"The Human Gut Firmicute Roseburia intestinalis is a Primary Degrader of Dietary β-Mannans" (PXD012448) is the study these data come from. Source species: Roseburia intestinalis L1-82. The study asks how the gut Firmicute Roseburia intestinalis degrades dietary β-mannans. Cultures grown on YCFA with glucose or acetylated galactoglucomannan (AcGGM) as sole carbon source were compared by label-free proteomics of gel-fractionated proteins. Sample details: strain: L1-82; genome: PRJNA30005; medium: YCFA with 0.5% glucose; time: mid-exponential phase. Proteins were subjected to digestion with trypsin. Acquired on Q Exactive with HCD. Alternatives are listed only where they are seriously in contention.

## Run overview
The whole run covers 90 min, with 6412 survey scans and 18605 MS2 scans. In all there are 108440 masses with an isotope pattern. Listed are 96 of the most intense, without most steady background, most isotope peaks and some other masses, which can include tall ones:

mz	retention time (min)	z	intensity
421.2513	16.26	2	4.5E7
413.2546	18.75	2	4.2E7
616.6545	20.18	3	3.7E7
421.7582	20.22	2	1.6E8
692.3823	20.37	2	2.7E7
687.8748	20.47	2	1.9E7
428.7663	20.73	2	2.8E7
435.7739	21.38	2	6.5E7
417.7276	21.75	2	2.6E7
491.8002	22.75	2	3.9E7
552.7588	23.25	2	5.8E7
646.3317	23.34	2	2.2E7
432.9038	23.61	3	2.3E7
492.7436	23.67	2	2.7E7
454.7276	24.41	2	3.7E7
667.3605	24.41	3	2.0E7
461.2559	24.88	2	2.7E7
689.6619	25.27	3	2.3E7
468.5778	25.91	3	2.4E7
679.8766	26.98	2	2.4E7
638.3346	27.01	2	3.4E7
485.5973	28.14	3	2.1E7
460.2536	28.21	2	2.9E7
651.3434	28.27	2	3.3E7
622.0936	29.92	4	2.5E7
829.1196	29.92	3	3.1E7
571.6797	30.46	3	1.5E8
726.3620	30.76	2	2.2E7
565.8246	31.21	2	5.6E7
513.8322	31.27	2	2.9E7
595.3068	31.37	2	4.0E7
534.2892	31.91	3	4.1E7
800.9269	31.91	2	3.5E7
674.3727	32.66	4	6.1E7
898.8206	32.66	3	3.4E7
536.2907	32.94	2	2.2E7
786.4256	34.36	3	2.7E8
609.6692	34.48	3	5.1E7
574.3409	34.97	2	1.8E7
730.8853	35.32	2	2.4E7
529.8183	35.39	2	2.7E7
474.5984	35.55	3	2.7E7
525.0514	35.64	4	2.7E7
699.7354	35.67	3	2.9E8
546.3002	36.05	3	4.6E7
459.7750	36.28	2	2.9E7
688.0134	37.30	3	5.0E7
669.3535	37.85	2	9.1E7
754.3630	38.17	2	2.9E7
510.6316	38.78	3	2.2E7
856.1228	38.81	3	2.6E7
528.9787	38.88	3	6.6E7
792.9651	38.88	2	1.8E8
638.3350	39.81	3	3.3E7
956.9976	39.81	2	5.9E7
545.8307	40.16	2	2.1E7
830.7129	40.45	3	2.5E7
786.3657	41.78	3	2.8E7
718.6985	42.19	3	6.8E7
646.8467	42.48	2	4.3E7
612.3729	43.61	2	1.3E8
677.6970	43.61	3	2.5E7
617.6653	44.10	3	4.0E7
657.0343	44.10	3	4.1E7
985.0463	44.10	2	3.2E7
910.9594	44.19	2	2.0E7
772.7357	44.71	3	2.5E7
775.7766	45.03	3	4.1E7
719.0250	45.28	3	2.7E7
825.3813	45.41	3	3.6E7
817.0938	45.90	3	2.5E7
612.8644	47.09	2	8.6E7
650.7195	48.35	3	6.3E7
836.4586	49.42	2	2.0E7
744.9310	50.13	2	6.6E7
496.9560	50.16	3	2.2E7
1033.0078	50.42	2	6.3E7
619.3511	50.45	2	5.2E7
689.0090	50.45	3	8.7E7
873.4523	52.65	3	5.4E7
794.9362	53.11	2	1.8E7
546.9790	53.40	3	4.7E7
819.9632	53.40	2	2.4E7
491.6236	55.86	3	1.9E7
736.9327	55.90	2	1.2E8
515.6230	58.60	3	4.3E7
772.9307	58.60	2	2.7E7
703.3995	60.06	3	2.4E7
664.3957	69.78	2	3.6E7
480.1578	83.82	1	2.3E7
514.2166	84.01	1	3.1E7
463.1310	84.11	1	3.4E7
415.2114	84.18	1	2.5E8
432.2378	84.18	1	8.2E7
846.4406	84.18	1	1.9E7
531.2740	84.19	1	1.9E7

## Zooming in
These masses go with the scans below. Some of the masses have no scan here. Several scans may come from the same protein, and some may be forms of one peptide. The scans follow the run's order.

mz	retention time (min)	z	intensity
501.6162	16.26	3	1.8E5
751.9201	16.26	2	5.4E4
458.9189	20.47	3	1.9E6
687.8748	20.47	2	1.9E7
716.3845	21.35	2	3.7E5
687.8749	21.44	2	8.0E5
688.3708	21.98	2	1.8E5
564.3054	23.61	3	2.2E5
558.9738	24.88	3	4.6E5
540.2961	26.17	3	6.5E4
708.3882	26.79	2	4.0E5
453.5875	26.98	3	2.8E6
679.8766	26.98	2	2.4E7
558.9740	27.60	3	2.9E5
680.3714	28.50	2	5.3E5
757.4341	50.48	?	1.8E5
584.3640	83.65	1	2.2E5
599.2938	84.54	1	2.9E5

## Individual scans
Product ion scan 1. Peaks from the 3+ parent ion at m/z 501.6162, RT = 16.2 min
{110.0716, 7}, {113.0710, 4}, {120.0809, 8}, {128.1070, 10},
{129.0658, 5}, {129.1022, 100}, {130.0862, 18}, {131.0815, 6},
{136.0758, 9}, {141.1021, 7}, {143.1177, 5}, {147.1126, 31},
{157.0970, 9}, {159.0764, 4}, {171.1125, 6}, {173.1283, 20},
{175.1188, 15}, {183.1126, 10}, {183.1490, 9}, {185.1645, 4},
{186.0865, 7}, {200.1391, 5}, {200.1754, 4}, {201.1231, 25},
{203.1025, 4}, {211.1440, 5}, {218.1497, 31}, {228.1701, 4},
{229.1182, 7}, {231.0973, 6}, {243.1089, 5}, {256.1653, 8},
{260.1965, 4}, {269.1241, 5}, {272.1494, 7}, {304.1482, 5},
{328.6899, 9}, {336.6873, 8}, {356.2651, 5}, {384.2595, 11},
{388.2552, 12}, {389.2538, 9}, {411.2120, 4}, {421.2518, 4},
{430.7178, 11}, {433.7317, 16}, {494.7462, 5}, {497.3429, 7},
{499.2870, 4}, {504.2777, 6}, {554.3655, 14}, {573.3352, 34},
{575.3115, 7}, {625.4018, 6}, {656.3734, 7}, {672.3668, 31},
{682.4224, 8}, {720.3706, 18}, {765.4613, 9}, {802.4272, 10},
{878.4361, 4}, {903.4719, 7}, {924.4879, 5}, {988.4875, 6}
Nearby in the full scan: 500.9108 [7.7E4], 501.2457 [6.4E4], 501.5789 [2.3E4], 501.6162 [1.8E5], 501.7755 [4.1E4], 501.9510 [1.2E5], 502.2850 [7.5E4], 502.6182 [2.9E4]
First choice: KVGVIGAGTM(ox)GQGIAK
P(correct): 99%
Protein: 3-hydroxybutyryl-CoA dehydrogenase (hbd, A0AAQ2UA55)
Annotated peaks:
{110.0716, 7} = none, {113.0710, 4} = none, {120.0809, 8} = none, {128.1070, 10} = none,
{129.0658, 5} = none, {129.1022, 100} = y(1)-H2O, {130.0862, 18} = y(1)-NH3, {131.0815, 6} = none,
{136.0758, 9} = none, {141.1021, 7} = none, {143.1177, 5} = none, {147.1126, 31} = y(1),
{157.0970, 9} = none, {159.0764, 4} = none, {171.1125, 6} = none, {173.1283, 20} = none,
{175.1188, 15} = none, {183.1126, 10} = none, {183.1490, 9} = none, {185.1645, 4} = none,
{186.0865, 7} = GAG internal, {200.1391, 5} = y(2)-H2O, {200.1754, 4} = a(2), {201.1231, 25} = y(2)-NH3,
{203.1025, 4} = none, {211.1440, 5} = b(2)-NH3, {218.1497, 31} = y(2), {228.1701, 4} = b(2),
{229.1182, 7} = none, {231.0973, 6} = none, {243.1089, 5} = GQG internal, {256.1653, 8} = VGV internal,
{260.1965, 4} = none, {269.1241, 5} = none, {272.1494, 7} = none, {304.1482, 5} = none,
{328.6899, 9} = none, {336.6873, 8} = none, {356.2651, 5} = a(4), {384.2595, 11} = b(4),
{388.2552, 12} = y(4), {389.2538, 9} = none, {411.2120, 4} = y(8)^2+, {421.2518, 4} = none,
{430.7178, 11} = y(9)-H2O^2+, {433.7317, 16} = none, {494.7462, 5} = y(11)-H2O^2+, {497.3429, 7} = b(5),
{499.2870, 4} = y(5)-NH3, {504.2777, 6} = none, {554.3655, 14} = b(6), {573.3352, 34} = y(6),
{575.3115, 7} = none, {625.4018, 6} = b(7), {656.3734, 7} = y(7)-CH4SO, {672.3668, 31} = none,
{682.4224, 8} = b(8), {720.3706, 18} = y(7), {765.4613, 9} = b(9)-H2O, {802.4272, 10} = none,
{878.4361, 4} = y(9), {903.4719, 7} = none, {924.4879, 5} = none, {988.4875, 6} = y(11)-H2O

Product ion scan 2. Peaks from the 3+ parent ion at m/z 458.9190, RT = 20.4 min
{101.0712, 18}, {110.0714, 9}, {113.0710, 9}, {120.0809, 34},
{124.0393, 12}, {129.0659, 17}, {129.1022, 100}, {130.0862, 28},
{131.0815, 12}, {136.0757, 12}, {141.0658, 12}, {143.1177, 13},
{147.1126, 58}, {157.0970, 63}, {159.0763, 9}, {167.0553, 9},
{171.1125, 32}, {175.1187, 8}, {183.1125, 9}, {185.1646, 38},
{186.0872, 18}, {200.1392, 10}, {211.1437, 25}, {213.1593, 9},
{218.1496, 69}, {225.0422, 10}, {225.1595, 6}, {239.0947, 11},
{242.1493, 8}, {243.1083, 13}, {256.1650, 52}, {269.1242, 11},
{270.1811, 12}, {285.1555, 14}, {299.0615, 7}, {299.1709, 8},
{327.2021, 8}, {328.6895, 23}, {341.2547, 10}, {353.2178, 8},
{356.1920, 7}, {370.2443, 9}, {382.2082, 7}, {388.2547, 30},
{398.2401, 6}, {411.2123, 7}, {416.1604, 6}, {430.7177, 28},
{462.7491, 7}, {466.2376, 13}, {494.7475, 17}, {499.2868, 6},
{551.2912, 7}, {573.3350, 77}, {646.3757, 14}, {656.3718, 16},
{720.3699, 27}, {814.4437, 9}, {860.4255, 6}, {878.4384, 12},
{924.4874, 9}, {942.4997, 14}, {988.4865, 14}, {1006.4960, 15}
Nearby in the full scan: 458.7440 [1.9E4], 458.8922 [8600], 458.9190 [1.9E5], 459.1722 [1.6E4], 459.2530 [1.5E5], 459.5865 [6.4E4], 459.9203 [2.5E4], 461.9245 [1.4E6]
Against scan 1, the neutral mass is about 128.09 Da lighter. Shared peaks include scan 1's y(1), y(2), y(4), y(6), y(7), y(8)^2+ and y(9). Moved by the same mass: that scan's b(4) to 256.1650 (b(3) here).
First choice: VGVIGAGTM(ox)GQGIAK
P(correct): 99%
Protein: 3-hydroxybutyryl-CoA dehydrogenase (hbd, A0AAQ2UA55)
Annotated peaks:
{101.0712, 18} = Q immonium, {110.0714, 9} = none, {113.0710, 9} = none, {120.0809, 34} = none,
{124.0393, 12} = none, {129.0659, 17} = GA internal, {129.1022, 100} = a(2), {130.0862, 28} = y(1)-NH3,
{131.0815, 12} = GT-CO internal, {136.0757, 12} = none, {141.0658, 12} = GT-H2O internal, {143.1177, 13} = IG-CO internal,
{147.1126, 58} = y(1), {157.0970, 63} = b(2), {159.0763, 9} = GT internal, {167.0553, 9} = none,
{171.1125, 32} = IG internal, {175.1187, 8} = none, {183.1125, 9} = none, {185.1646, 38} = VI-CO internal,
{186.0872, 18} = GQ internal, {200.1392, 10} = y(2)-H2O, {211.1437, 25} = none, {213.1593, 9} = VI internal,
{218.1496, 69} = y(2), {225.0422, 10} = none, {225.1595, 6} = none, {239.0947, 11} = none,
{242.1493, 8} = IGA internal, {243.1083, 13} = GQG internal, {256.1650, 52} = b(3), {269.1242, 11} = none,
{270.1811, 12} = GVI internal, {285.1555, 14} = none, {299.0615, 7} = none, {299.1709, 8} = QGI internal,
{327.2021, 8} = GVIG internal, {328.6895, 23} = none, {341.2547, 10} = none, {353.2178, 8} = none,
{356.1920, 7} = GQGI internal, {370.2443, 9} = y(4)-H2O, {382.2082, 7} = none, {388.2547, 30} = y(4),
{398.2401, 6} = none, {411.2123, 7} = y(8)^2+, {416.1604, 6} = none, {430.7177, 28} = y(9)-H2O^2+,
{462.7491, 7} = none, {466.2376, 13} = y(10)-H2O^2+, {494.7475, 17} = y(11)-H2O^2+, {499.2868, 6} = y(5)-NH3,
{551.2912, 7} = y(12)-H2O^2+, {573.3350, 77} = y(6), {646.3757, 14} = none, {656.3718, 16} = y(7)-CH4SO,
{720.3699, 27} = y(7), {814.4437, 9} = y(9)-CH4SO, {860.4255, 6} = y(9)-H2O, {878.4384, 12} = y(9),
{924.4874, 9} = none, {942.4997, 14} = y(11)-CH4SO, {988.4865, 14} = y(11)-H2O, {1006.4960, 15} = y(11)

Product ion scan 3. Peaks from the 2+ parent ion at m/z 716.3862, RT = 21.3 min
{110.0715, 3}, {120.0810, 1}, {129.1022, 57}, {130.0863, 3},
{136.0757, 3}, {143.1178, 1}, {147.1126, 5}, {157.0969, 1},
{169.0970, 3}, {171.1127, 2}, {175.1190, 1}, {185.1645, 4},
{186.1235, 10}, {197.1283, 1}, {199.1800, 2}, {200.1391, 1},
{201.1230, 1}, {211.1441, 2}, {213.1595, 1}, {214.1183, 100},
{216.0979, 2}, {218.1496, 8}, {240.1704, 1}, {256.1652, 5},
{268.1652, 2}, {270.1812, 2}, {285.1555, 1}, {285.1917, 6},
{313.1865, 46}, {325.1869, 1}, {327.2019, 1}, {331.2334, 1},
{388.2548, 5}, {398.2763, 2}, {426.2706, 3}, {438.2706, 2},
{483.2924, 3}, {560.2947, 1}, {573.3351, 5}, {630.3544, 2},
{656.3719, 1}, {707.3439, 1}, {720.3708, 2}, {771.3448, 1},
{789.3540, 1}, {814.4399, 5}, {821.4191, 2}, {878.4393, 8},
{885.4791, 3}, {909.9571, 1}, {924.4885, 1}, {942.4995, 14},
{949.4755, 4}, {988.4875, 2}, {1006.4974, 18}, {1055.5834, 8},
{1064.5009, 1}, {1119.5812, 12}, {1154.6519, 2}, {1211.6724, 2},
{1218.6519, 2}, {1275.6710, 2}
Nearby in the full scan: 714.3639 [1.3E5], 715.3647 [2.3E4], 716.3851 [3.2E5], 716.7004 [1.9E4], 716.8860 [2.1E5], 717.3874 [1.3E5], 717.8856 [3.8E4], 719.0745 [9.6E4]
Compared with scan 2, the neutral mass is about 57.02 Da heavier. Recurring here: scan 2's y(1), y(2), y(4), y(6), y(7), y(9) and y(11). Moved by the same mass: scan 2's b(2) to 214.1183, b(3) to 313.1865.
First choice: (cam)-VGVIGAGTM(ox)GQGIAK
P(correct): 90%
Protein: 3-hydroxybutyryl-CoA dehydrogenase (hbd, A0AAQ2UA55)
Annotated peaks:
{110.0715, 3} = none, {120.0810, 1} = none, {129.1022, 57} = a(1), {130.0863, 3} = y(1)-NH3,
{136.0757, 3} = none, {143.1178, 1} = IG-CO internal, {147.1126, 5} = y(1), {157.0969, 1} = b(1),
{169.0970, 3} = none, {171.1127, 2} = IG internal, {175.1190, 1} = none, {185.1645, 4} = VI-CO internal,
{186.1235, 10} = a(2), {197.1283, 1} = none, {199.1800, 2} = none, {200.1391, 1} = y(2)-H2O,
{201.1230, 1} = y(2)-NH3, {211.1441, 2} = none, {213.1595, 1} = VI internal, {214.1183, 100} = b(2),
{216.0979, 2} = none, {218.1496, 8} = y(2), {240.1704, 1} = none, {256.1652, 5} = none,
{268.1652, 2} = none, {270.1812, 2} = GVI internal, {285.1555, 1} = none, {285.1917, 6} = a(3),
{313.1865, 46} = b(3), {325.1869, 1} = none, {327.2019, 1} = GVIG internal, {331.2334, 1} = y(3),
{388.2548, 5} = y(4), {398.2763, 2} = a(4), {426.2706, 3} = b(4), {438.2706, 2} = none,
{483.2924, 3} = b(5), {560.2947, 1} = y(12)^2+, {573.3351, 5} = y(6), {630.3544, 2} = none,
{656.3719, 1} = y(7)-CH4SO, {707.3439, 1} = none, {720.3708, 2} = y(7), {771.3448, 1} = none,
{789.3540, 1} = none, {814.4399, 5} = y(9)-CH4SO, {821.4191, 2} = y(8), {878.4393, 8} = y(9),
{885.4791, 3} = y(10)-CH4SO, {909.9571, 1} = none, {924.4885, 1} = none, {942.4995, 14} = y(11)-CH4SO,
{949.4755, 4} = y(10), {988.4875, 2} = y(11)-H2O, {1006.4974, 18} = y(11), {1055.5834, 8} = y(12)-CH4SO,
{1064.5009, 1} = none, {1119.5812, 12} = y(12), {1154.6519, 2} = y(13)-CH4SO, {1211.6724, 2} = y(14)-CH4SO,
{1218.6519, 2} = y(13), {1275.6710, 2} = y(14)

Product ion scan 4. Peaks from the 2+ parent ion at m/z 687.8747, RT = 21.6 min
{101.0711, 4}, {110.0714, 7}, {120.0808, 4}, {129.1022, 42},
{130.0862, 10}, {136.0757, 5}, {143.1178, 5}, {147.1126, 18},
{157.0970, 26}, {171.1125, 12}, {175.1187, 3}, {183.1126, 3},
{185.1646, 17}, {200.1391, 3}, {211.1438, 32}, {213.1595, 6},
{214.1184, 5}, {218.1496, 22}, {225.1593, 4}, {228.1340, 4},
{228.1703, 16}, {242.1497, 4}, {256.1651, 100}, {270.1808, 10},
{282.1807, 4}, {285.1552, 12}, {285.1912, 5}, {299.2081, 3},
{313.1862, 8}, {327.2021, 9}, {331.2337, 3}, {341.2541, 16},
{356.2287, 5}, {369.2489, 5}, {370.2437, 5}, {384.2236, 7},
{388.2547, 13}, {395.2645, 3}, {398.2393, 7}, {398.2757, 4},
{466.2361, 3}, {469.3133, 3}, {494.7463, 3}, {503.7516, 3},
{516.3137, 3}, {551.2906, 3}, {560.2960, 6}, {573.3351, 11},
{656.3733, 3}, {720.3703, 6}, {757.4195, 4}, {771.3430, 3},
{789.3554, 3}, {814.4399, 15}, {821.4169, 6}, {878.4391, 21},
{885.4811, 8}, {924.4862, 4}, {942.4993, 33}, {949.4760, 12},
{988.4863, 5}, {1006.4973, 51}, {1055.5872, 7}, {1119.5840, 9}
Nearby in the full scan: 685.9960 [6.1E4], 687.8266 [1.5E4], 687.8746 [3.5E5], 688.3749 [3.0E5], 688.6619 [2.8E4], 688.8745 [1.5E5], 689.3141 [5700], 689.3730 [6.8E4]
The same neutral mass as scan 2, at another charge. The peaks in common include that scan's b(3), y(1), y(2), y(4), y(6), y(7), y(9) and y(11).
First choice: VGVIGAGTM(ox)GQGIAK
P(correct): 99%
Protein: 3-hydroxybutyryl-CoA dehydrogenase (hbd, A0AAQ2UA55)
Annotated peaks:
{101.0711, 4} = Q immonium, {110.0714, 7} = none, {120.0808, 4} = none, {129.1022, 42} = a(2),
{130.0862, 10} = y(1)-NH3, {136.0757, 5} = none, {143.1178, 5} = IG-CO internal, {147.1126, 18} = y(1),
{157.0970, 26} = b(2), {171.1125, 12} = IG internal, {175.1187, 3} = none, {183.1126, 3} = none,
{185.1646, 17} = VI-CO internal, {200.1391, 3} = y(2)-H2O, {211.1438, 32} = none, {213.1595, 6} = VI internal,
{214.1184, 5} = none, {218.1496, 22} = y(2), {225.1593, 4} = none, {228.1340, 4} = none,
{228.1703, 16} = a(3), {242.1497, 4} = IGA internal, {256.1651, 100} = b(3), {270.1808, 10} = GVI internal,
{282.1807, 4} = none, {285.1552, 12} = none, {285.1912, 5} = none, {299.2081, 3} = none,
{313.1862, 8} = none, {327.2021, 9} = GVIG internal, {331.2337, 3} = y(3), {341.2541, 16} = a(4),
{356.2287, 5} = none, {369.2489, 5} = b(4), {370.2437, 5} = y(4)-H2O, {384.2236, 7} = none,
{388.2547, 13} = y(4), {395.2645, 3} = none, {398.2393, 7} = none, {398.2757, 4} = none,
{466.2361, 3} = y(10)-H2O^2+, {469.3133, 3} = none, {494.7463, 3} = y(11)-H2O^2+, {503.7516, 3} = y(11)^2+,
{516.3137, 3} = y(5), {551.2906, 3} = y(12)-H2O^2+, {560.2960, 6} = y(12)^2+, {573.3351, 11} = y(6),
{656.3733, 3} = y(7)-CH4SO, {720.3703, 6} = y(7), {757.4195, 4} = y(8)-CH4SO, {771.3430, 3} = none,
{789.3554, 3} = none, {814.4399, 15} = y(9)-CH4SO, {821.4169, 6} = y(8), {878.4391, 21} = y(9),
{885.4811, 8} = y(10)-CH4SO, {924.4862, 4} = none, {942.4993, 33} = y(11)-CH4SO, {949.4760, 12} = y(10),
{988.4863, 5} = y(11)-H2O, {1006.4973, 51} = y(11), {1055.5872, 7} = y(12)-CH4SO, {1119.5840, 9} = y(12)

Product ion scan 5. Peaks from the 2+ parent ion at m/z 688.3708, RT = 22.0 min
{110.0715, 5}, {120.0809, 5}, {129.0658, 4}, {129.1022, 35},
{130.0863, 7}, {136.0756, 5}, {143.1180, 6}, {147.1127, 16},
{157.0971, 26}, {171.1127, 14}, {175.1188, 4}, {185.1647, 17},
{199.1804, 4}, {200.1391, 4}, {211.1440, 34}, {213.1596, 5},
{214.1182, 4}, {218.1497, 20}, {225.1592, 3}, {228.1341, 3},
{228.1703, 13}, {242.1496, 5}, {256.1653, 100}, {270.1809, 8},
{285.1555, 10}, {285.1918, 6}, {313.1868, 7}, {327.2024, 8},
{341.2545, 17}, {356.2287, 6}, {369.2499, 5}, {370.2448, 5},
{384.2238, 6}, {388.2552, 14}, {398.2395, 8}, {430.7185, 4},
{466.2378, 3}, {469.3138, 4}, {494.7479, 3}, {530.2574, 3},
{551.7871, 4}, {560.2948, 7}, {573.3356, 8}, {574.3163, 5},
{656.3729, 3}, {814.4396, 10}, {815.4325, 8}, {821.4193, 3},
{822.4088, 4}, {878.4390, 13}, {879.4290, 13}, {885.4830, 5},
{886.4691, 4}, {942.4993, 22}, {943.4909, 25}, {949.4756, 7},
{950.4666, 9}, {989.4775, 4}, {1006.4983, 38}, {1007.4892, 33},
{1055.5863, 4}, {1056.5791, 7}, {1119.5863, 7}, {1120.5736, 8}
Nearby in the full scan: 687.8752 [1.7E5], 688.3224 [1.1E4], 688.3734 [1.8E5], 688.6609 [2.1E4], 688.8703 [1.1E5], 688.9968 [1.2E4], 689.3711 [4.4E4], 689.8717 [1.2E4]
First choice: VGVIGAGTM(ox)GQGIAK selected as M+1
P(correct): 90%
Protein: 3-hydroxybutyryl-CoA dehydrogenase (hbd, A0AAQ2UA55)
Annotated peaks:
{110.0715, 5} = none, {120.0809, 5} = none, {129.0658, 4} = GA internal, {129.1022, 35} = a(2),
{130.0863, 7} = y(1)-NH3, {136.0756, 5} = none, {143.1180, 6} = IG-CO internal, {147.1127, 16} = y(1),
{157.0971, 26} = b(2), {171.1127, 14} = IG internal, {175.1188, 4} = none, {185.1647, 17} = VI-CO internal,
{199.1804, 4} = none, {200.1391, 4} = y(2)-H2O, {211.1440, 34} = none, {213.1596, 5} = VI internal,
{214.1182, 4} = none, {218.1497, 20} = y(2), {225.1592, 3} = none, {228.1341, 3} = none,
{228.1703, 13} = a(3), {242.1496, 5} = IGA internal, {256.1653, 100} = b(3), {270.1809, 8} = GVI internal,
{285.1555, 10} = none, {285.1918, 6} = none, {313.1868, 7} = none, {327.2024, 8} = GVIG internal,
{341.2545, 17} = a(4), {356.2287, 6} = none, {369.2499, 5} = b(4), {370.2448, 5} = y(4)-H2O,
{384.2238, 6} = none, {388.2552, 14} = y(4), {398.2395, 8} = none, {430.7185, 4} = y(9)-H2O^2+,
{466.2378, 3} = y(10)-H2O^2+, {469.3138, 4} = none, {494.7479, 3} = y(11)-H2O^2+, {530.2574, 3} = none,
{551.7871, 4} = y(12)-NH3^2+, {560.2948, 7} = y(12)^2+, {573.3356, 8} = y(6), {574.3163, 5} = none,
{656.3729, 3} = y(7)-CH4SO, {814.4396, 10} = y(9)-CH4SO, {815.4325, 8} = none, {821.4193, 3} = y(8),
{822.4088, 4} = none, {878.4390, 13} = y(9), {879.4290, 13} = none, {885.4830, 5} = y(10)-CH4SO,
{886.4691, 4} = none, {942.4993, 22} = y(11)-CH4SO, {943.4909, 25} = none, {949.4756, 7} = y(10),
{950.4666, 9} = none, {989.4775, 4} = y(11)-NH3, {1006.4983, 38} = y(11), {1007.4892, 33} = none,
{1055.5863, 4} = y(12)-CH4SO, {1056.5791, 7} = none, {1119.5863, 7} = y(12), {1120.5736, 8} = none

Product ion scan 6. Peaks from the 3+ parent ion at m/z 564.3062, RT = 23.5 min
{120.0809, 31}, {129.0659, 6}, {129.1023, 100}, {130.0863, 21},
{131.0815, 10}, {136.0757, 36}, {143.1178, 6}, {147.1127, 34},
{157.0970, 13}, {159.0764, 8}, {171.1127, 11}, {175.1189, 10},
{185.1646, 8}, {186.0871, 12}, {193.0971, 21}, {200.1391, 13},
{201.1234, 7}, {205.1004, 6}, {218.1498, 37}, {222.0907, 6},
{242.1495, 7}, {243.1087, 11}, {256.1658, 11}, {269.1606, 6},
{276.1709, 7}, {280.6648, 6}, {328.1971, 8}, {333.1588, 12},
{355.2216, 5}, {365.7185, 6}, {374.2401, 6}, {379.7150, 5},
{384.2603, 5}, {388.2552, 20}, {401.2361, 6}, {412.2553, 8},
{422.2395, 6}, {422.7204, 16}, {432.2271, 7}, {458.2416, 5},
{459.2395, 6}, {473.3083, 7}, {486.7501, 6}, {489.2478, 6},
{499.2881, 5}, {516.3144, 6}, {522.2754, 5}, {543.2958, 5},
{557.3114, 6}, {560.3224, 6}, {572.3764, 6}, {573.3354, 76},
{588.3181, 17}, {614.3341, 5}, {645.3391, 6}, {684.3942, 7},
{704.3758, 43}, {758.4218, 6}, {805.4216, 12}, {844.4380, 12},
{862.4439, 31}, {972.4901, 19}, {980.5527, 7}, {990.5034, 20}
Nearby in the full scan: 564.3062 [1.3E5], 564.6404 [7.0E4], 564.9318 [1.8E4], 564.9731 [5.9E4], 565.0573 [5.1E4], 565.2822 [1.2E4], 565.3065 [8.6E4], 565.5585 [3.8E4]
Compared with scan 1, the neutral mass is about 188.07 Da heavier. Recurring here: that scan's y(1), y(2), y(4) and y(6).
First choice: (cam)-M(ox)KVGVIGAGTMGQGIAK
P(correct): 60%
Competing matches: M(ox)K(cam)VGVIGAGTMGQGIAK, 10%
The fragments leave the site open.
Protein: 3-hydroxybutyryl-CoA dehydrogenase (hbd, A0AAQ2UA55), if the peptide is right
Annotated peaks (best match):
{120.0809, 31} = none, {129.0659, 6} = GA internal, {129.1023, 100} = y(1)-H2O, {130.0863, 21} = y(1)-NH3,
{131.0815, 10} = GT-CO internal, {136.0757, 36} = none, {143.1178, 6} = IG-CO internal, {147.1127, 34} = y(1),
{157.0970, 13} = VG internal, {159.0764, 8} = GT internal, {171.1127, 11} = IG internal, {175.1189, 10} = none,
{185.1646, 8} = none, {186.0871, 12} = GQ internal, {193.0971, 21} = none, {200.1391, 13} = y(2)-H2O,
{201.1234, 7} = y(2)-NH3, {205.1004, 6} = none, {218.1498, 37} = y(2), {222.0907, 6} = none,
{242.1495, 7} = IGA internal, {243.1087, 11} = GQG internal, {256.1658, 11} = VGV internal, {269.1606, 6} = b(2)-CH4SO,
{276.1709, 7} = none, {280.6648, 6} = none, {328.1971, 8} = none, {333.1588, 12} = b(2),
{355.2216, 5} = none, {365.7185, 6} = none, {374.2401, 6} = none, {379.7150, 5} = b(7)^2+,
{384.2603, 5} = KVGV internal, {388.2552, 20} = y(4), {401.2361, 6} = none, {412.2553, 8} = none,
{422.2395, 6} = none, {422.7204, 16} = y(9)-H2O^2+, {432.2271, 7} = b(3), {458.2416, 5} = y(10)-H2O^2+,
{459.2395, 6} = none, {473.3083, 7} = none, {486.7501, 6} = y(11)-H2O^2+, {489.2478, 6} = b(4),
{499.2881, 5} = y(5)-NH3, {516.3144, 6} = y(5), {522.2754, 5} = none, {543.2958, 5} = y(12)-H2O^2+,
{557.3114, 6} = none, {560.3224, 6} = a(5), {572.3764, 6} = none, {573.3354, 76} = y(6),
{588.3181, 17} = b(5), {614.3341, 5} = none, {645.3391, 6} = none, {684.3942, 7} = none,
{704.3758, 43} = y(7), {758.4218, 6} = b(7), {805.4216, 12} = y(8), {844.4380, 12} = y(9)-H2O,
{862.4439, 31} = y(9), {972.4901, 19} = y(11)-H2O, {980.5527, 7} = none, {990.5034, 20} = y(11)

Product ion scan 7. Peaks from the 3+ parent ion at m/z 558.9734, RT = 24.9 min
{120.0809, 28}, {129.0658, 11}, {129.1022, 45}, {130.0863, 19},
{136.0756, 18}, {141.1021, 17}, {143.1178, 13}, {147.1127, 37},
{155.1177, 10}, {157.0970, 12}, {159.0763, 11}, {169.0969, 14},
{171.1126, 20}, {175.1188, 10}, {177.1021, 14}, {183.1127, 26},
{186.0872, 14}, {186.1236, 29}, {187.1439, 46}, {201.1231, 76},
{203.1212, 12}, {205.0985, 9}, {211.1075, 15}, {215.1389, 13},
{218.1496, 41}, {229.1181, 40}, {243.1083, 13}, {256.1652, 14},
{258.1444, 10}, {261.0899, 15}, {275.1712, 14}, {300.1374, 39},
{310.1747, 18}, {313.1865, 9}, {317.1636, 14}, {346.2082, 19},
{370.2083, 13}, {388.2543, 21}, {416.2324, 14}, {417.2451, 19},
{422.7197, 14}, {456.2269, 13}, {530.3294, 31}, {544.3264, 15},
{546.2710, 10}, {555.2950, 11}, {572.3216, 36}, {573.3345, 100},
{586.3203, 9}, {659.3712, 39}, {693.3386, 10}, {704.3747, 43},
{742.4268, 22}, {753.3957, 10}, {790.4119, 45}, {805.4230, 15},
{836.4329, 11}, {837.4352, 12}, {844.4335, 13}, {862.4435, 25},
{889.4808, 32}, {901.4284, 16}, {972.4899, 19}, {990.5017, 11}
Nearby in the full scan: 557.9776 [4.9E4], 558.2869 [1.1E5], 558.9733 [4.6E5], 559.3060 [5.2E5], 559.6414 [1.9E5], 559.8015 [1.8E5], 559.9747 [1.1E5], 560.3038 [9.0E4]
Relative to scan 1, this peptide measures about 172.07 Da heavier. Recurring here: that scan's y(1), y(2), y(4) and y(6).
First choice: (cam)-MKVGVIGAGTMGQGIAK
P(correct): 65%
Competing matches: MK(cam)VGVIGAGTMGQGIAK, 5%
The fragments leave the site open.
Protein: 3-hydroxybutyryl-CoA dehydrogenase (hbd, A0AAQ2UA55), if the peptide is right
Annotated peaks (best match):
{120.0809, 28} = none, {129.0658, 11} = GA internal, {129.1022, 45} = y(1)-H2O, {130.0863, 19} = y(1)-NH3,
{136.0756, 18} = none, {141.1021, 17} = none, {143.1178, 13} = IG-CO internal, {147.1127, 37} = y(1),
{155.1177, 10} = none, {157.0970, 12} = VG internal, {159.0763, 11} = GT internal, {169.0969, 14} = none,
{171.1126, 20} = IG internal, {175.1188, 10} = none, {177.1021, 14} = none, {183.1127, 26} = none,
{186.0872, 14} = GQ internal, {186.1236, 29} = none, {187.1439, 46} = none, {201.1231, 76} = y(2)-NH3,
{203.1212, 12} = none, {205.0985, 9} = none, {211.1075, 15} = none, {215.1389, 13} = none,
{218.1496, 41} = y(2), {229.1181, 40} = none, {243.1083, 13} = GQG internal, {256.1652, 14} = VGV internal,
{258.1444, 10} = none, {261.0899, 15} = none, {275.1712, 14} = none, {300.1374, 39} = b(2)-NH3,
{310.1747, 18} = none, {313.1865, 9} = none, {317.1636, 14} = b(2), {346.2082, 19} = none,
{370.2083, 13} = QGIA internal, {388.2543, 21} = y(4), {416.2324, 14} = b(3), {417.2451, 19} = none,
{422.7197, 14} = y(9)-H2O^2+, {456.2269, 13} = b(4)-NH3, {530.3294, 31} = none, {544.3264, 15} = a(5),
{546.2710, 10} = none, {555.2950, 11} = b(5)-NH3, {572.3216, 36} = b(5), {573.3345, 100} = y(6),
{586.3203, 9} = none, {659.3712, 39} = none, {693.3386, 10} = none, {704.3747, 43} = y(7),
{742.4268, 22} = b(7), {753.3957, 10} = none, {790.4119, 45} = none, {805.4230, 15} = y(8),
{836.4329, 11} = none, {837.4352, 12} = none, {844.4335, 13} = y(9)-H2O, {862.4435, 25} = y(9),
{889.4808, 32} = none, {901.4284, 16} = none, {972.4899, 19} = y(11)-H2O, {990.5017, 11} = y(11)

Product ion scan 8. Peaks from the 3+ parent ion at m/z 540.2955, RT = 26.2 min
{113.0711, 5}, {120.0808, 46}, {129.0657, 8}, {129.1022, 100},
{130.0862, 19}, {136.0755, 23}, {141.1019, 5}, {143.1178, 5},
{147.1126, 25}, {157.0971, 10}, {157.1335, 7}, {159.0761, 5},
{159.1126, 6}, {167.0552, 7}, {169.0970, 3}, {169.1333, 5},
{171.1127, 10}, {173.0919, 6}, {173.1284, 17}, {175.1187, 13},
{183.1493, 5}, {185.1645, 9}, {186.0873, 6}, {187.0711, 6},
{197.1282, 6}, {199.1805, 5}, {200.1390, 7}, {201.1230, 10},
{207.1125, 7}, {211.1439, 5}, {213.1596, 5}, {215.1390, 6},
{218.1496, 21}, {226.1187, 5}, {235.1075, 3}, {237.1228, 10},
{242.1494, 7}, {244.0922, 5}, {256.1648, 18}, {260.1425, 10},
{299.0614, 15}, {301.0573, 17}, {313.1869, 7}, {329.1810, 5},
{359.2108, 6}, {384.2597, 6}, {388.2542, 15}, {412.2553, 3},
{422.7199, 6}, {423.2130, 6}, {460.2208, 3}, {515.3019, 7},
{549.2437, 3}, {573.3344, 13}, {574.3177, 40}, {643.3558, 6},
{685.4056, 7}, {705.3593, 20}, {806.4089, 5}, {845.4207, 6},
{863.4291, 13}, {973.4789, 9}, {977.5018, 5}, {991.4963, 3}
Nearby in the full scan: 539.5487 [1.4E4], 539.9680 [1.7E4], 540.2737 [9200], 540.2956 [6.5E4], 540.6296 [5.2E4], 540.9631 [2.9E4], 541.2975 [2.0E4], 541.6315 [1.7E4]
Against scan 1, the neutral mass is about 116.04 Da heavier. Shared peaks include scan 1's y(1), y(2) and y(4).
First choice: MKVGVIGAGTMGQ(deam)GIAK
P(correct): 95%
Protein: 3-hydroxybutyryl-CoA dehydrogenase (hbd, A0AAQ2UA55)
Annotated peaks:
{113.0711, 5} = none, {120.0808, 46} = none, {129.0657, 8} = none, {129.1022, 100} = y(1)-H2O,
{130.0862, 19} = y(1)-NH3, {136.0755, 23} = none, {141.1019, 5} = none, {143.1178, 5} = none,
{147.1126, 25} = y(1), {157.0971, 10} = none, {157.1335, 7} = none, {159.0761, 5} = none,
{159.1126, 6} = none, {167.0552, 7} = none, {169.0970, 3} = none, {169.1333, 5} = none,
{171.1127, 10} = none, {173.0919, 6} = none, {173.1284, 17} = none, {175.1187, 13} = none,
{183.1493, 5} = none, {185.1645, 9} = none, {186.0873, 6} = GAG internal, {187.0711, 6} = none,
{197.1282, 6} = none, {199.1805, 5} = none, {200.1390, 7} = y(2)-H2O, {201.1230, 10} = y(2)-NH3,
{207.1125, 7} = none, {211.1439, 5} = none, {213.1596, 5} = none, {215.1390, 6} = none,
{218.1496, 21} = y(2), {226.1187, 5} = none, {235.1075, 3} = none, {237.1228, 10} = none,
{242.1494, 7} = IGA internal, {244.0922, 5} = GQ(deam)G internal, {256.1648, 18} = VGV internal, {260.1425, 10} = b(2),
{299.0614, 15} = none, {301.0573, 17} = none, {313.1869, 7} = none, {329.1810, 5} = none,
{359.2108, 6} = b(3), {384.2597, 6} = KVGV internal, {388.2542, 15} = y(4), {412.2553, 3} = none,
{422.7199, 6} = none, {423.2130, 6} = y(9)-H2O^2+, {460.2208, 3} = none, {515.3019, 7} = b(5),
{549.2437, 3} = none, {573.3344, 13} = none, {574.3177, 40} = y(6), {643.3558, 6} = none,
{685.4056, 7} = b(7), {705.3593, 20} = y(7), {806.4089, 5} = y(8), {845.4207, 6} = y(9)-H2O,
{863.4291, 13} = y(9), {973.4789, 9} = y(11)-H2O, {977.5018, 5} = none, {991.4963, 3} = none

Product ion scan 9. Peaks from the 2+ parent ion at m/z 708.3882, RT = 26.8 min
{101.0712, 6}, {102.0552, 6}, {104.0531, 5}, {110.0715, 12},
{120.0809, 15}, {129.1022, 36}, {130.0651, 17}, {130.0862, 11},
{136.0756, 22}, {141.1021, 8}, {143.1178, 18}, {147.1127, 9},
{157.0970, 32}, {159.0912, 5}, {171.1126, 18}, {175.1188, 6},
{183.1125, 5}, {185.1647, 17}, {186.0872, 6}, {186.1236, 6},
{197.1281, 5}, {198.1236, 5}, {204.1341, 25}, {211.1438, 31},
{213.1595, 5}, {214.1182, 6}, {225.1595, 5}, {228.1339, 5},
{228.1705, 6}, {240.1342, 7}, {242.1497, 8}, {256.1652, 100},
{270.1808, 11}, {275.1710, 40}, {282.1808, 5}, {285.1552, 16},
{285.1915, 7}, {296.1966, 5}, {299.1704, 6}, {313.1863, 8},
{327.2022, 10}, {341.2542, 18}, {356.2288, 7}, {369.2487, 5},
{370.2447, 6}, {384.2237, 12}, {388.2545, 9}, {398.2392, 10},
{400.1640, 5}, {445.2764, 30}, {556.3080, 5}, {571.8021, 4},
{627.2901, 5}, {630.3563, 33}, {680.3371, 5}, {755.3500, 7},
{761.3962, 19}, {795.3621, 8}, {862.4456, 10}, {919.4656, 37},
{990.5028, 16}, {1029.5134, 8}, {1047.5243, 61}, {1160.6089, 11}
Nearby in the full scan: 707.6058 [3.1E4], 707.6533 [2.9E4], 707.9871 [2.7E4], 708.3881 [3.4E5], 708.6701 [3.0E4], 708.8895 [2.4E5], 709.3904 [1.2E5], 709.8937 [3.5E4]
First choice: none found

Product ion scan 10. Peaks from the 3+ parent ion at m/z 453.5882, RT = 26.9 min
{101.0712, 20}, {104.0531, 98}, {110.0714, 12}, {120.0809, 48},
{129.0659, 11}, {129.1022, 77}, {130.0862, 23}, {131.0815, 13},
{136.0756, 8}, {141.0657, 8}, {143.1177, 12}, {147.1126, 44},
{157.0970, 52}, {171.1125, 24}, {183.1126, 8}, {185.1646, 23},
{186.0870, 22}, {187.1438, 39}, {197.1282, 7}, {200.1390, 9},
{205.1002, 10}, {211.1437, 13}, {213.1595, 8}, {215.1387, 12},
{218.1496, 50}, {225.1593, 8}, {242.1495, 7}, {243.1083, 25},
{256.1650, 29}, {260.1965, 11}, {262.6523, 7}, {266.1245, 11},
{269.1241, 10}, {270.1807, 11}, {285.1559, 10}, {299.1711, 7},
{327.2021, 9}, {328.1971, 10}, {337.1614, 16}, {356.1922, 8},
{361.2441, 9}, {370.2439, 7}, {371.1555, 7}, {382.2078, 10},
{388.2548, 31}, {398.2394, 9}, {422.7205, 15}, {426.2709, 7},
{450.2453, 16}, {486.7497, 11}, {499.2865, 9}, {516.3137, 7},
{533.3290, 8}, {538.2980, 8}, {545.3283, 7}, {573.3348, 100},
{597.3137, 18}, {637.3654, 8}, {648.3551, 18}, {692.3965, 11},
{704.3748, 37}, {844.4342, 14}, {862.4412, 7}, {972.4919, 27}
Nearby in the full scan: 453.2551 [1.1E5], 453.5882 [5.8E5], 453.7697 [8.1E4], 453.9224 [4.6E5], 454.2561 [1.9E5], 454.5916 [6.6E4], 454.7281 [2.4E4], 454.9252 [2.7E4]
Against scan 4, the neutral mass is about 15.99 Da lighter. Recurring here: that scan's b(2), b(3), y(1), y(2), y(4), y(5) and y(6). Shifted by that mass: scan 4's y(7) to 704.3748, y(9) to 862.4412.
First choice: VGVIGAGTMGQGIAK
P(correct): 99%
Protein: 3-hydroxybutyryl-CoA dehydrogenase (hbd, A0AAQ2UA55)
Annotated peaks:
{101.0712, 20} = Q immonium, {104.0531, 98} = M immonium, {110.0714, 12} = none, {120.0809, 48} = none,
{129.0659, 11} = GA internal, {129.1022, 77} = a(2), {130.0862, 23} = y(1)-NH3, {131.0815, 13} = none,
{136.0756, 8} = none, {141.0657, 8} = none, {143.1177, 12} = IG-CO internal, {147.1126, 44} = y(1),
{157.0970, 52} = b(2), {171.1125, 24} = IG internal, {183.1126, 8} = none, {185.1646, 23} = VI-CO internal,
{186.0870, 22} = GQ internal, {187.1438, 39} = none, {197.1282, 7} = none, {200.1390, 9} = y(2)-H2O,
{205.1002, 10} = none, {211.1437, 13} = none, {213.1595, 8} = VI internal, {215.1387, 12} = none,
{218.1496, 50} = y(2), {225.1593, 8} = none, {242.1495, 7} = IGA internal, {243.1083, 25} = GQG internal,
{256.1650, 29} = b(3), {260.1965, 11} = none, {262.6523, 7} = none, {266.1245, 11} = none,
{269.1241, 10} = none, {270.1807, 11} = GVI internal, {285.1559, 10} = none, {299.1711, 7} = QGI internal,
{327.2021, 9} = GVIG internal, {328.1971, 10} = none, {337.1614, 16} = none, {356.1922, 8} = GQGI internal,
{361.2441, 9} = none, {370.2439, 7} = y(4)-H2O, {371.1555, 7} = none, {382.2078, 10} = none,
{388.2548, 31} = y(4), {398.2394, 9} = none, {422.7205, 15} = y(9)-H2O^2+, {426.2709, 7} = b(5),
{450.2453, 16} = none, {486.7497, 11} = y(11)-H2O^2+, {499.2865, 9} = y(5)-NH3, {516.3137, 7} = y(5),
{533.3290, 8} = none, {538.2980, 8} = none, {545.3283, 7} = none, {573.3348, 100} = y(6),
{597.3137, 18} = none, {637.3654, 8} = b(8)-H2O, {648.3551, 18} = none, {692.3965, 11} = none,
{704.3748, 37} = y(7), {844.4342, 14} = y(9)-H2O, {862.4412, 7} = y(9), {972.4919, 27} = y(11)-H2O

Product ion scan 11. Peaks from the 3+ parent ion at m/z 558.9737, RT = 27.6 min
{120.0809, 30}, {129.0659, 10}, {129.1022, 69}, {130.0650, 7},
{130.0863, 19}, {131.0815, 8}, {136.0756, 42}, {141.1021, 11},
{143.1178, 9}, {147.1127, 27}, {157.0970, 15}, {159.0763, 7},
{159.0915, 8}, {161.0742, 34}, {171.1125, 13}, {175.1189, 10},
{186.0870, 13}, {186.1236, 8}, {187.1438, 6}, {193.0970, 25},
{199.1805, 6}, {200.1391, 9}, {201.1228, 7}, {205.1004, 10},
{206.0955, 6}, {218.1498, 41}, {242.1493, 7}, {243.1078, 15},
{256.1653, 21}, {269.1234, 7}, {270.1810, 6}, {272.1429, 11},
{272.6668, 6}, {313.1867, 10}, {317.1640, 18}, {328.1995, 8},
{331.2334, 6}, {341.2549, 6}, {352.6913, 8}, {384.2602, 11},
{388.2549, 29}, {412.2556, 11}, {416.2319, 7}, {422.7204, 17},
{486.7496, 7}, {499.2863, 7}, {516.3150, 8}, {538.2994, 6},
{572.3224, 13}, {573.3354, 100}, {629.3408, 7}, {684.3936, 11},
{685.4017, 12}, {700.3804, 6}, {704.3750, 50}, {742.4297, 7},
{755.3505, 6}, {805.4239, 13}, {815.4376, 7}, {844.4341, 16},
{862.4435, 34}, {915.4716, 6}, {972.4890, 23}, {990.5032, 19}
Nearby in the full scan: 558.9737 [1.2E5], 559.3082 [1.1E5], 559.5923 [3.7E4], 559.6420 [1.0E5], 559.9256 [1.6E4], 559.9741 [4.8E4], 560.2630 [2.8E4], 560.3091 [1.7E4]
Compared with scan 8, the neutral mass is about 56.03 Da heavier. Recurring here: that scan's y(1), y(2) and y(4). Moved by the same mass: scan 8's y(8) to 862.4435 (y(9) here).
First choice: (cam)-MKVGVIGAGTMGQGIAK
P(correct): 60%
Competing matches: MK(cam)VGVIGAGTMGQGIAK, 15%
The fragments leave the site open.
Protein: 3-hydroxybutyryl-CoA dehydrogenase (hbd, A0AAQ2UA55), if the peptide is right
Annotated peaks (best match):
{120.0809, 30} = none, {129.0659, 10} = GA internal, {129.1022, 69} = y(1)-H2O, {130.0650, 7} = none,
{130.0863, 19} = y(1)-NH3, {131.0815, 8} = GT-CO internal, {136.0756, 42} = none, {141.1021, 11} = none,
{143.1178, 9} = IG-CO internal, {147.1127, 27} = y(1), {157.0970, 15} = VG internal, {159.0763, 7} = GT internal,
{159.0915, 8} = none, {161.0742, 34} = a(1), {171.1125, 13} = IG internal, {175.1189, 10} = none,
{186.0870, 13} = GQ internal, {186.1236, 8} = none, {187.1438, 6} = none, {193.0970, 25} = none,
{199.1805, 6} = none, {200.1391, 9} = y(2)-H2O, {201.1228, 7} = y(2)-NH3, {205.1004, 10} = none,
{206.0955, 6} = none, {218.1498, 41} = y(2), {242.1493, 7} = IGA internal, {243.1078, 15} = GQG internal,
{256.1653, 21} = VGV internal, {269.1234, 7} = none, {270.1810, 6} = GVI internal, {272.1429, 11} = none,
{272.6668, 6} = none, {313.1867, 10} = none, {317.1640, 18} = b(2), {328.1995, 8} = none,
{331.2334, 6} = y(3), {341.2549, 6} = none, {352.6913, 8} = y(7)^2+, {384.2602, 11} = KVGV internal,
{388.2549, 29} = y(4), {412.2556, 11} = none, {416.2319, 7} = b(3), {422.7204, 17} = y(9)-H2O^2+,
{486.7496, 7} = y(11)-H2O^2+, {499.2863, 7} = y(5)-NH3, {516.3150, 8} = y(5), {538.2994, 6} = none,
{572.3224, 13} = b(5), {573.3354, 100} = y(6), {629.3408, 7} = none, {684.3936, 11} = none,
{685.4017, 12} = b(6), {700.3804, 6} = none, {704.3750, 50} = y(7), {742.4297, 7} = b(7),
{755.3505, 6} = none, {805.4239, 13} = y(8), {815.4376, 7} = none, {844.4341, 16} = y(9)-H2O,
{862.4435, 34} = y(9), {915.4716, 6} = y(10)-H2O, {972.4890, 23} = y(11)-H2O, {990.5032, 19} = y(11)

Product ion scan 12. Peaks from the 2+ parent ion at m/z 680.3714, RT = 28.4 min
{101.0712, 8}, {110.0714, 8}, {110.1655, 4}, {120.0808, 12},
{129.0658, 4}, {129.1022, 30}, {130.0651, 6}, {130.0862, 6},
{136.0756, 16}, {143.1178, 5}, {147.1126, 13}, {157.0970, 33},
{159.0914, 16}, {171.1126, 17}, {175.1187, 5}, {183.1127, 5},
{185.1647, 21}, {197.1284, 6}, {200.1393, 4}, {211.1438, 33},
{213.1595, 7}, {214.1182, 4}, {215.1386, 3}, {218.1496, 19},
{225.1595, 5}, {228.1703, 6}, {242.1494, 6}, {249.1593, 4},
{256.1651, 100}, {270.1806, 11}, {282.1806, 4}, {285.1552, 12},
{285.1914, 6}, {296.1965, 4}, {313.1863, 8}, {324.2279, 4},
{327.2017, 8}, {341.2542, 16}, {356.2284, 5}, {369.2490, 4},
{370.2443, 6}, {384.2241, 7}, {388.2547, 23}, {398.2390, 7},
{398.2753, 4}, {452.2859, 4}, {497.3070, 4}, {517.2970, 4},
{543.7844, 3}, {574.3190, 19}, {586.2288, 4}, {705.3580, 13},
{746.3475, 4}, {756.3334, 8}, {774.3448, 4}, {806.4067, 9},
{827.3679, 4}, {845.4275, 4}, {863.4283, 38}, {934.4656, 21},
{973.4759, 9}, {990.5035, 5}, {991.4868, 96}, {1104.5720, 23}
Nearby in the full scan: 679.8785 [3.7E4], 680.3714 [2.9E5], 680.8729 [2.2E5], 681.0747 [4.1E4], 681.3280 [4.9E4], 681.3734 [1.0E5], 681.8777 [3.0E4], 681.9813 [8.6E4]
Compared with scan 10, this peptide measures about 0.99 Da heavier. Shared peaks include that scan's b(2), b(3), y(1), y(2) and y(4). Moved by the same mass: that scan's y(5) to 517.2970, y(6) to 574.3190, y(7) to 705.3580, y(9) to 863.4283.
First choice: VGVIGAGTMGQ(deam)GIAK
P(correct): 99%
Protein: 3-hydroxybutyryl-CoA dehydrogenase (hbd, A0AAQ2UA55)
Annotated peaks:
{101.0712, 8} = GA-CO internal, {110.0714, 8} = none, {110.1655, 4} = none, {120.0808, 12} = none,
{129.0658, 4} = GA internal, {129.1022, 30} = a(2), {130.0651, 6} = none, {130.0862, 6} = y(1)-NH3,
{136.0756, 16} = none, {143.1178, 5} = IG-CO internal, {147.1126, 13} = y(1), {157.0970, 33} = b(2),
{159.0914, 16} = none, {171.1126, 17} = IG internal, {175.1187, 5} = none, {183.1127, 5} = none,
{185.1647, 21} = VI-CO internal, {197.1284, 6} = none, {200.1393, 4} = y(2)-H2O, {211.1438, 33} = none,
{213.1595, 7} = VI internal, {214.1182, 4} = none, {215.1386, 3} = none, {218.1496, 19} = y(2),
{225.1595, 5} = none, {228.1703, 6} = a(3), {242.1494, 6} = IGA internal, {249.1593, 4} = none,
{256.1651, 100} = b(3), {270.1806, 11} = GVI internal, {282.1806, 4} = none, {285.1552, 12} = none,
{285.1914, 6} = none, {296.1965, 4} = none, {313.1863, 8} = none, {324.2279, 4} = none,
{327.2017, 8} = GVIG internal, {341.2542, 16} = a(4), {356.2284, 5} = none, {369.2490, 4} = b(4),
{370.2443, 6} = y(4)-H2O, {384.2241, 7} = none, {388.2547, 23} = y(4), {398.2390, 7} = none,
{398.2753, 4} = none, {452.2859, 4} = none, {497.3070, 4} = b(6), {517.2970, 4} = y(5),
{543.7844, 3} = y(12)-H2O^2+, {574.3190, 19} = y(6), {586.2288, 4} = none, {705.3580, 13} = y(7),
{746.3475, 4} = none, {756.3334, 8} = none, {774.3448, 4} = none, {806.4067, 9} = y(8),
{827.3679, 4} = none, {845.4275, 4} = none, {863.4283, 38} = y(9), {934.4656, 21} = y(10),
{973.4759, 9} = y(11)-H2O, {990.5035, 5} = none, {991.4868, 96} = y(11), {1104.5720, 23} = y(12)

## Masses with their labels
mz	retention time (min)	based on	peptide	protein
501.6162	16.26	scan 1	KVGVIGAGTM(ox)GQGIAK	hbd
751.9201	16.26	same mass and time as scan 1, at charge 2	KVGVIGAGTM(ox)GQGIAK	hbd
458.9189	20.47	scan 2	VGVIGAGTM(ox)GQGIAK	hbd
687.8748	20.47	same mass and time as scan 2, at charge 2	VGVIGAGTM(ox)GQGIAK	hbd
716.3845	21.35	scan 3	(cam)-VGVIGAGTM(ox)GQGIAK	hbd
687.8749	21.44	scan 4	VGVIGAGTM(ox)GQGIAK	hbd
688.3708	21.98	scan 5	VGVIGAGTM(ox)GQGIAK selected as M+1	hbd
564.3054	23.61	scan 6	(cam)-M(ox)KVGVIGAGTMGQGIAK (uncertain)	hbd, if the peptide is right
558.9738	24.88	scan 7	(cam)-MKVGVIGAGTMGQGIAK (uncertain)	hbd, if the peptide is right
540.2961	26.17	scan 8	MKVGVIGAGTMGQ(deam)GIAK	hbd
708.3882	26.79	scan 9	not assigned	-
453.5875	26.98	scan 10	VGVIGAGTMGQGIAK	hbd
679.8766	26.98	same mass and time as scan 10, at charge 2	VGVIGAGTMGQGIAK	hbd
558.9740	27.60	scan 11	(cam)-MKVGVIGAGTMGQGIAK (uncertain)	hbd, if the peptide is right
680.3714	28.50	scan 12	VGVIGAGTMGQ(deam)GIAK	hbd
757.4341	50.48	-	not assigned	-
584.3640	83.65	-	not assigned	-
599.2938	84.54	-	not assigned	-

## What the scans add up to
- Scans 1, 2, 3, 4, 5, 8, 10 and 12: 3 peptides of 3-hydroxybutyryl-CoA dehydrogenase (hbd, A0AAQ2UA55). These scans cover residues 1-17 of its 290 residues. Scans 6, 7 and 11 may belong here too.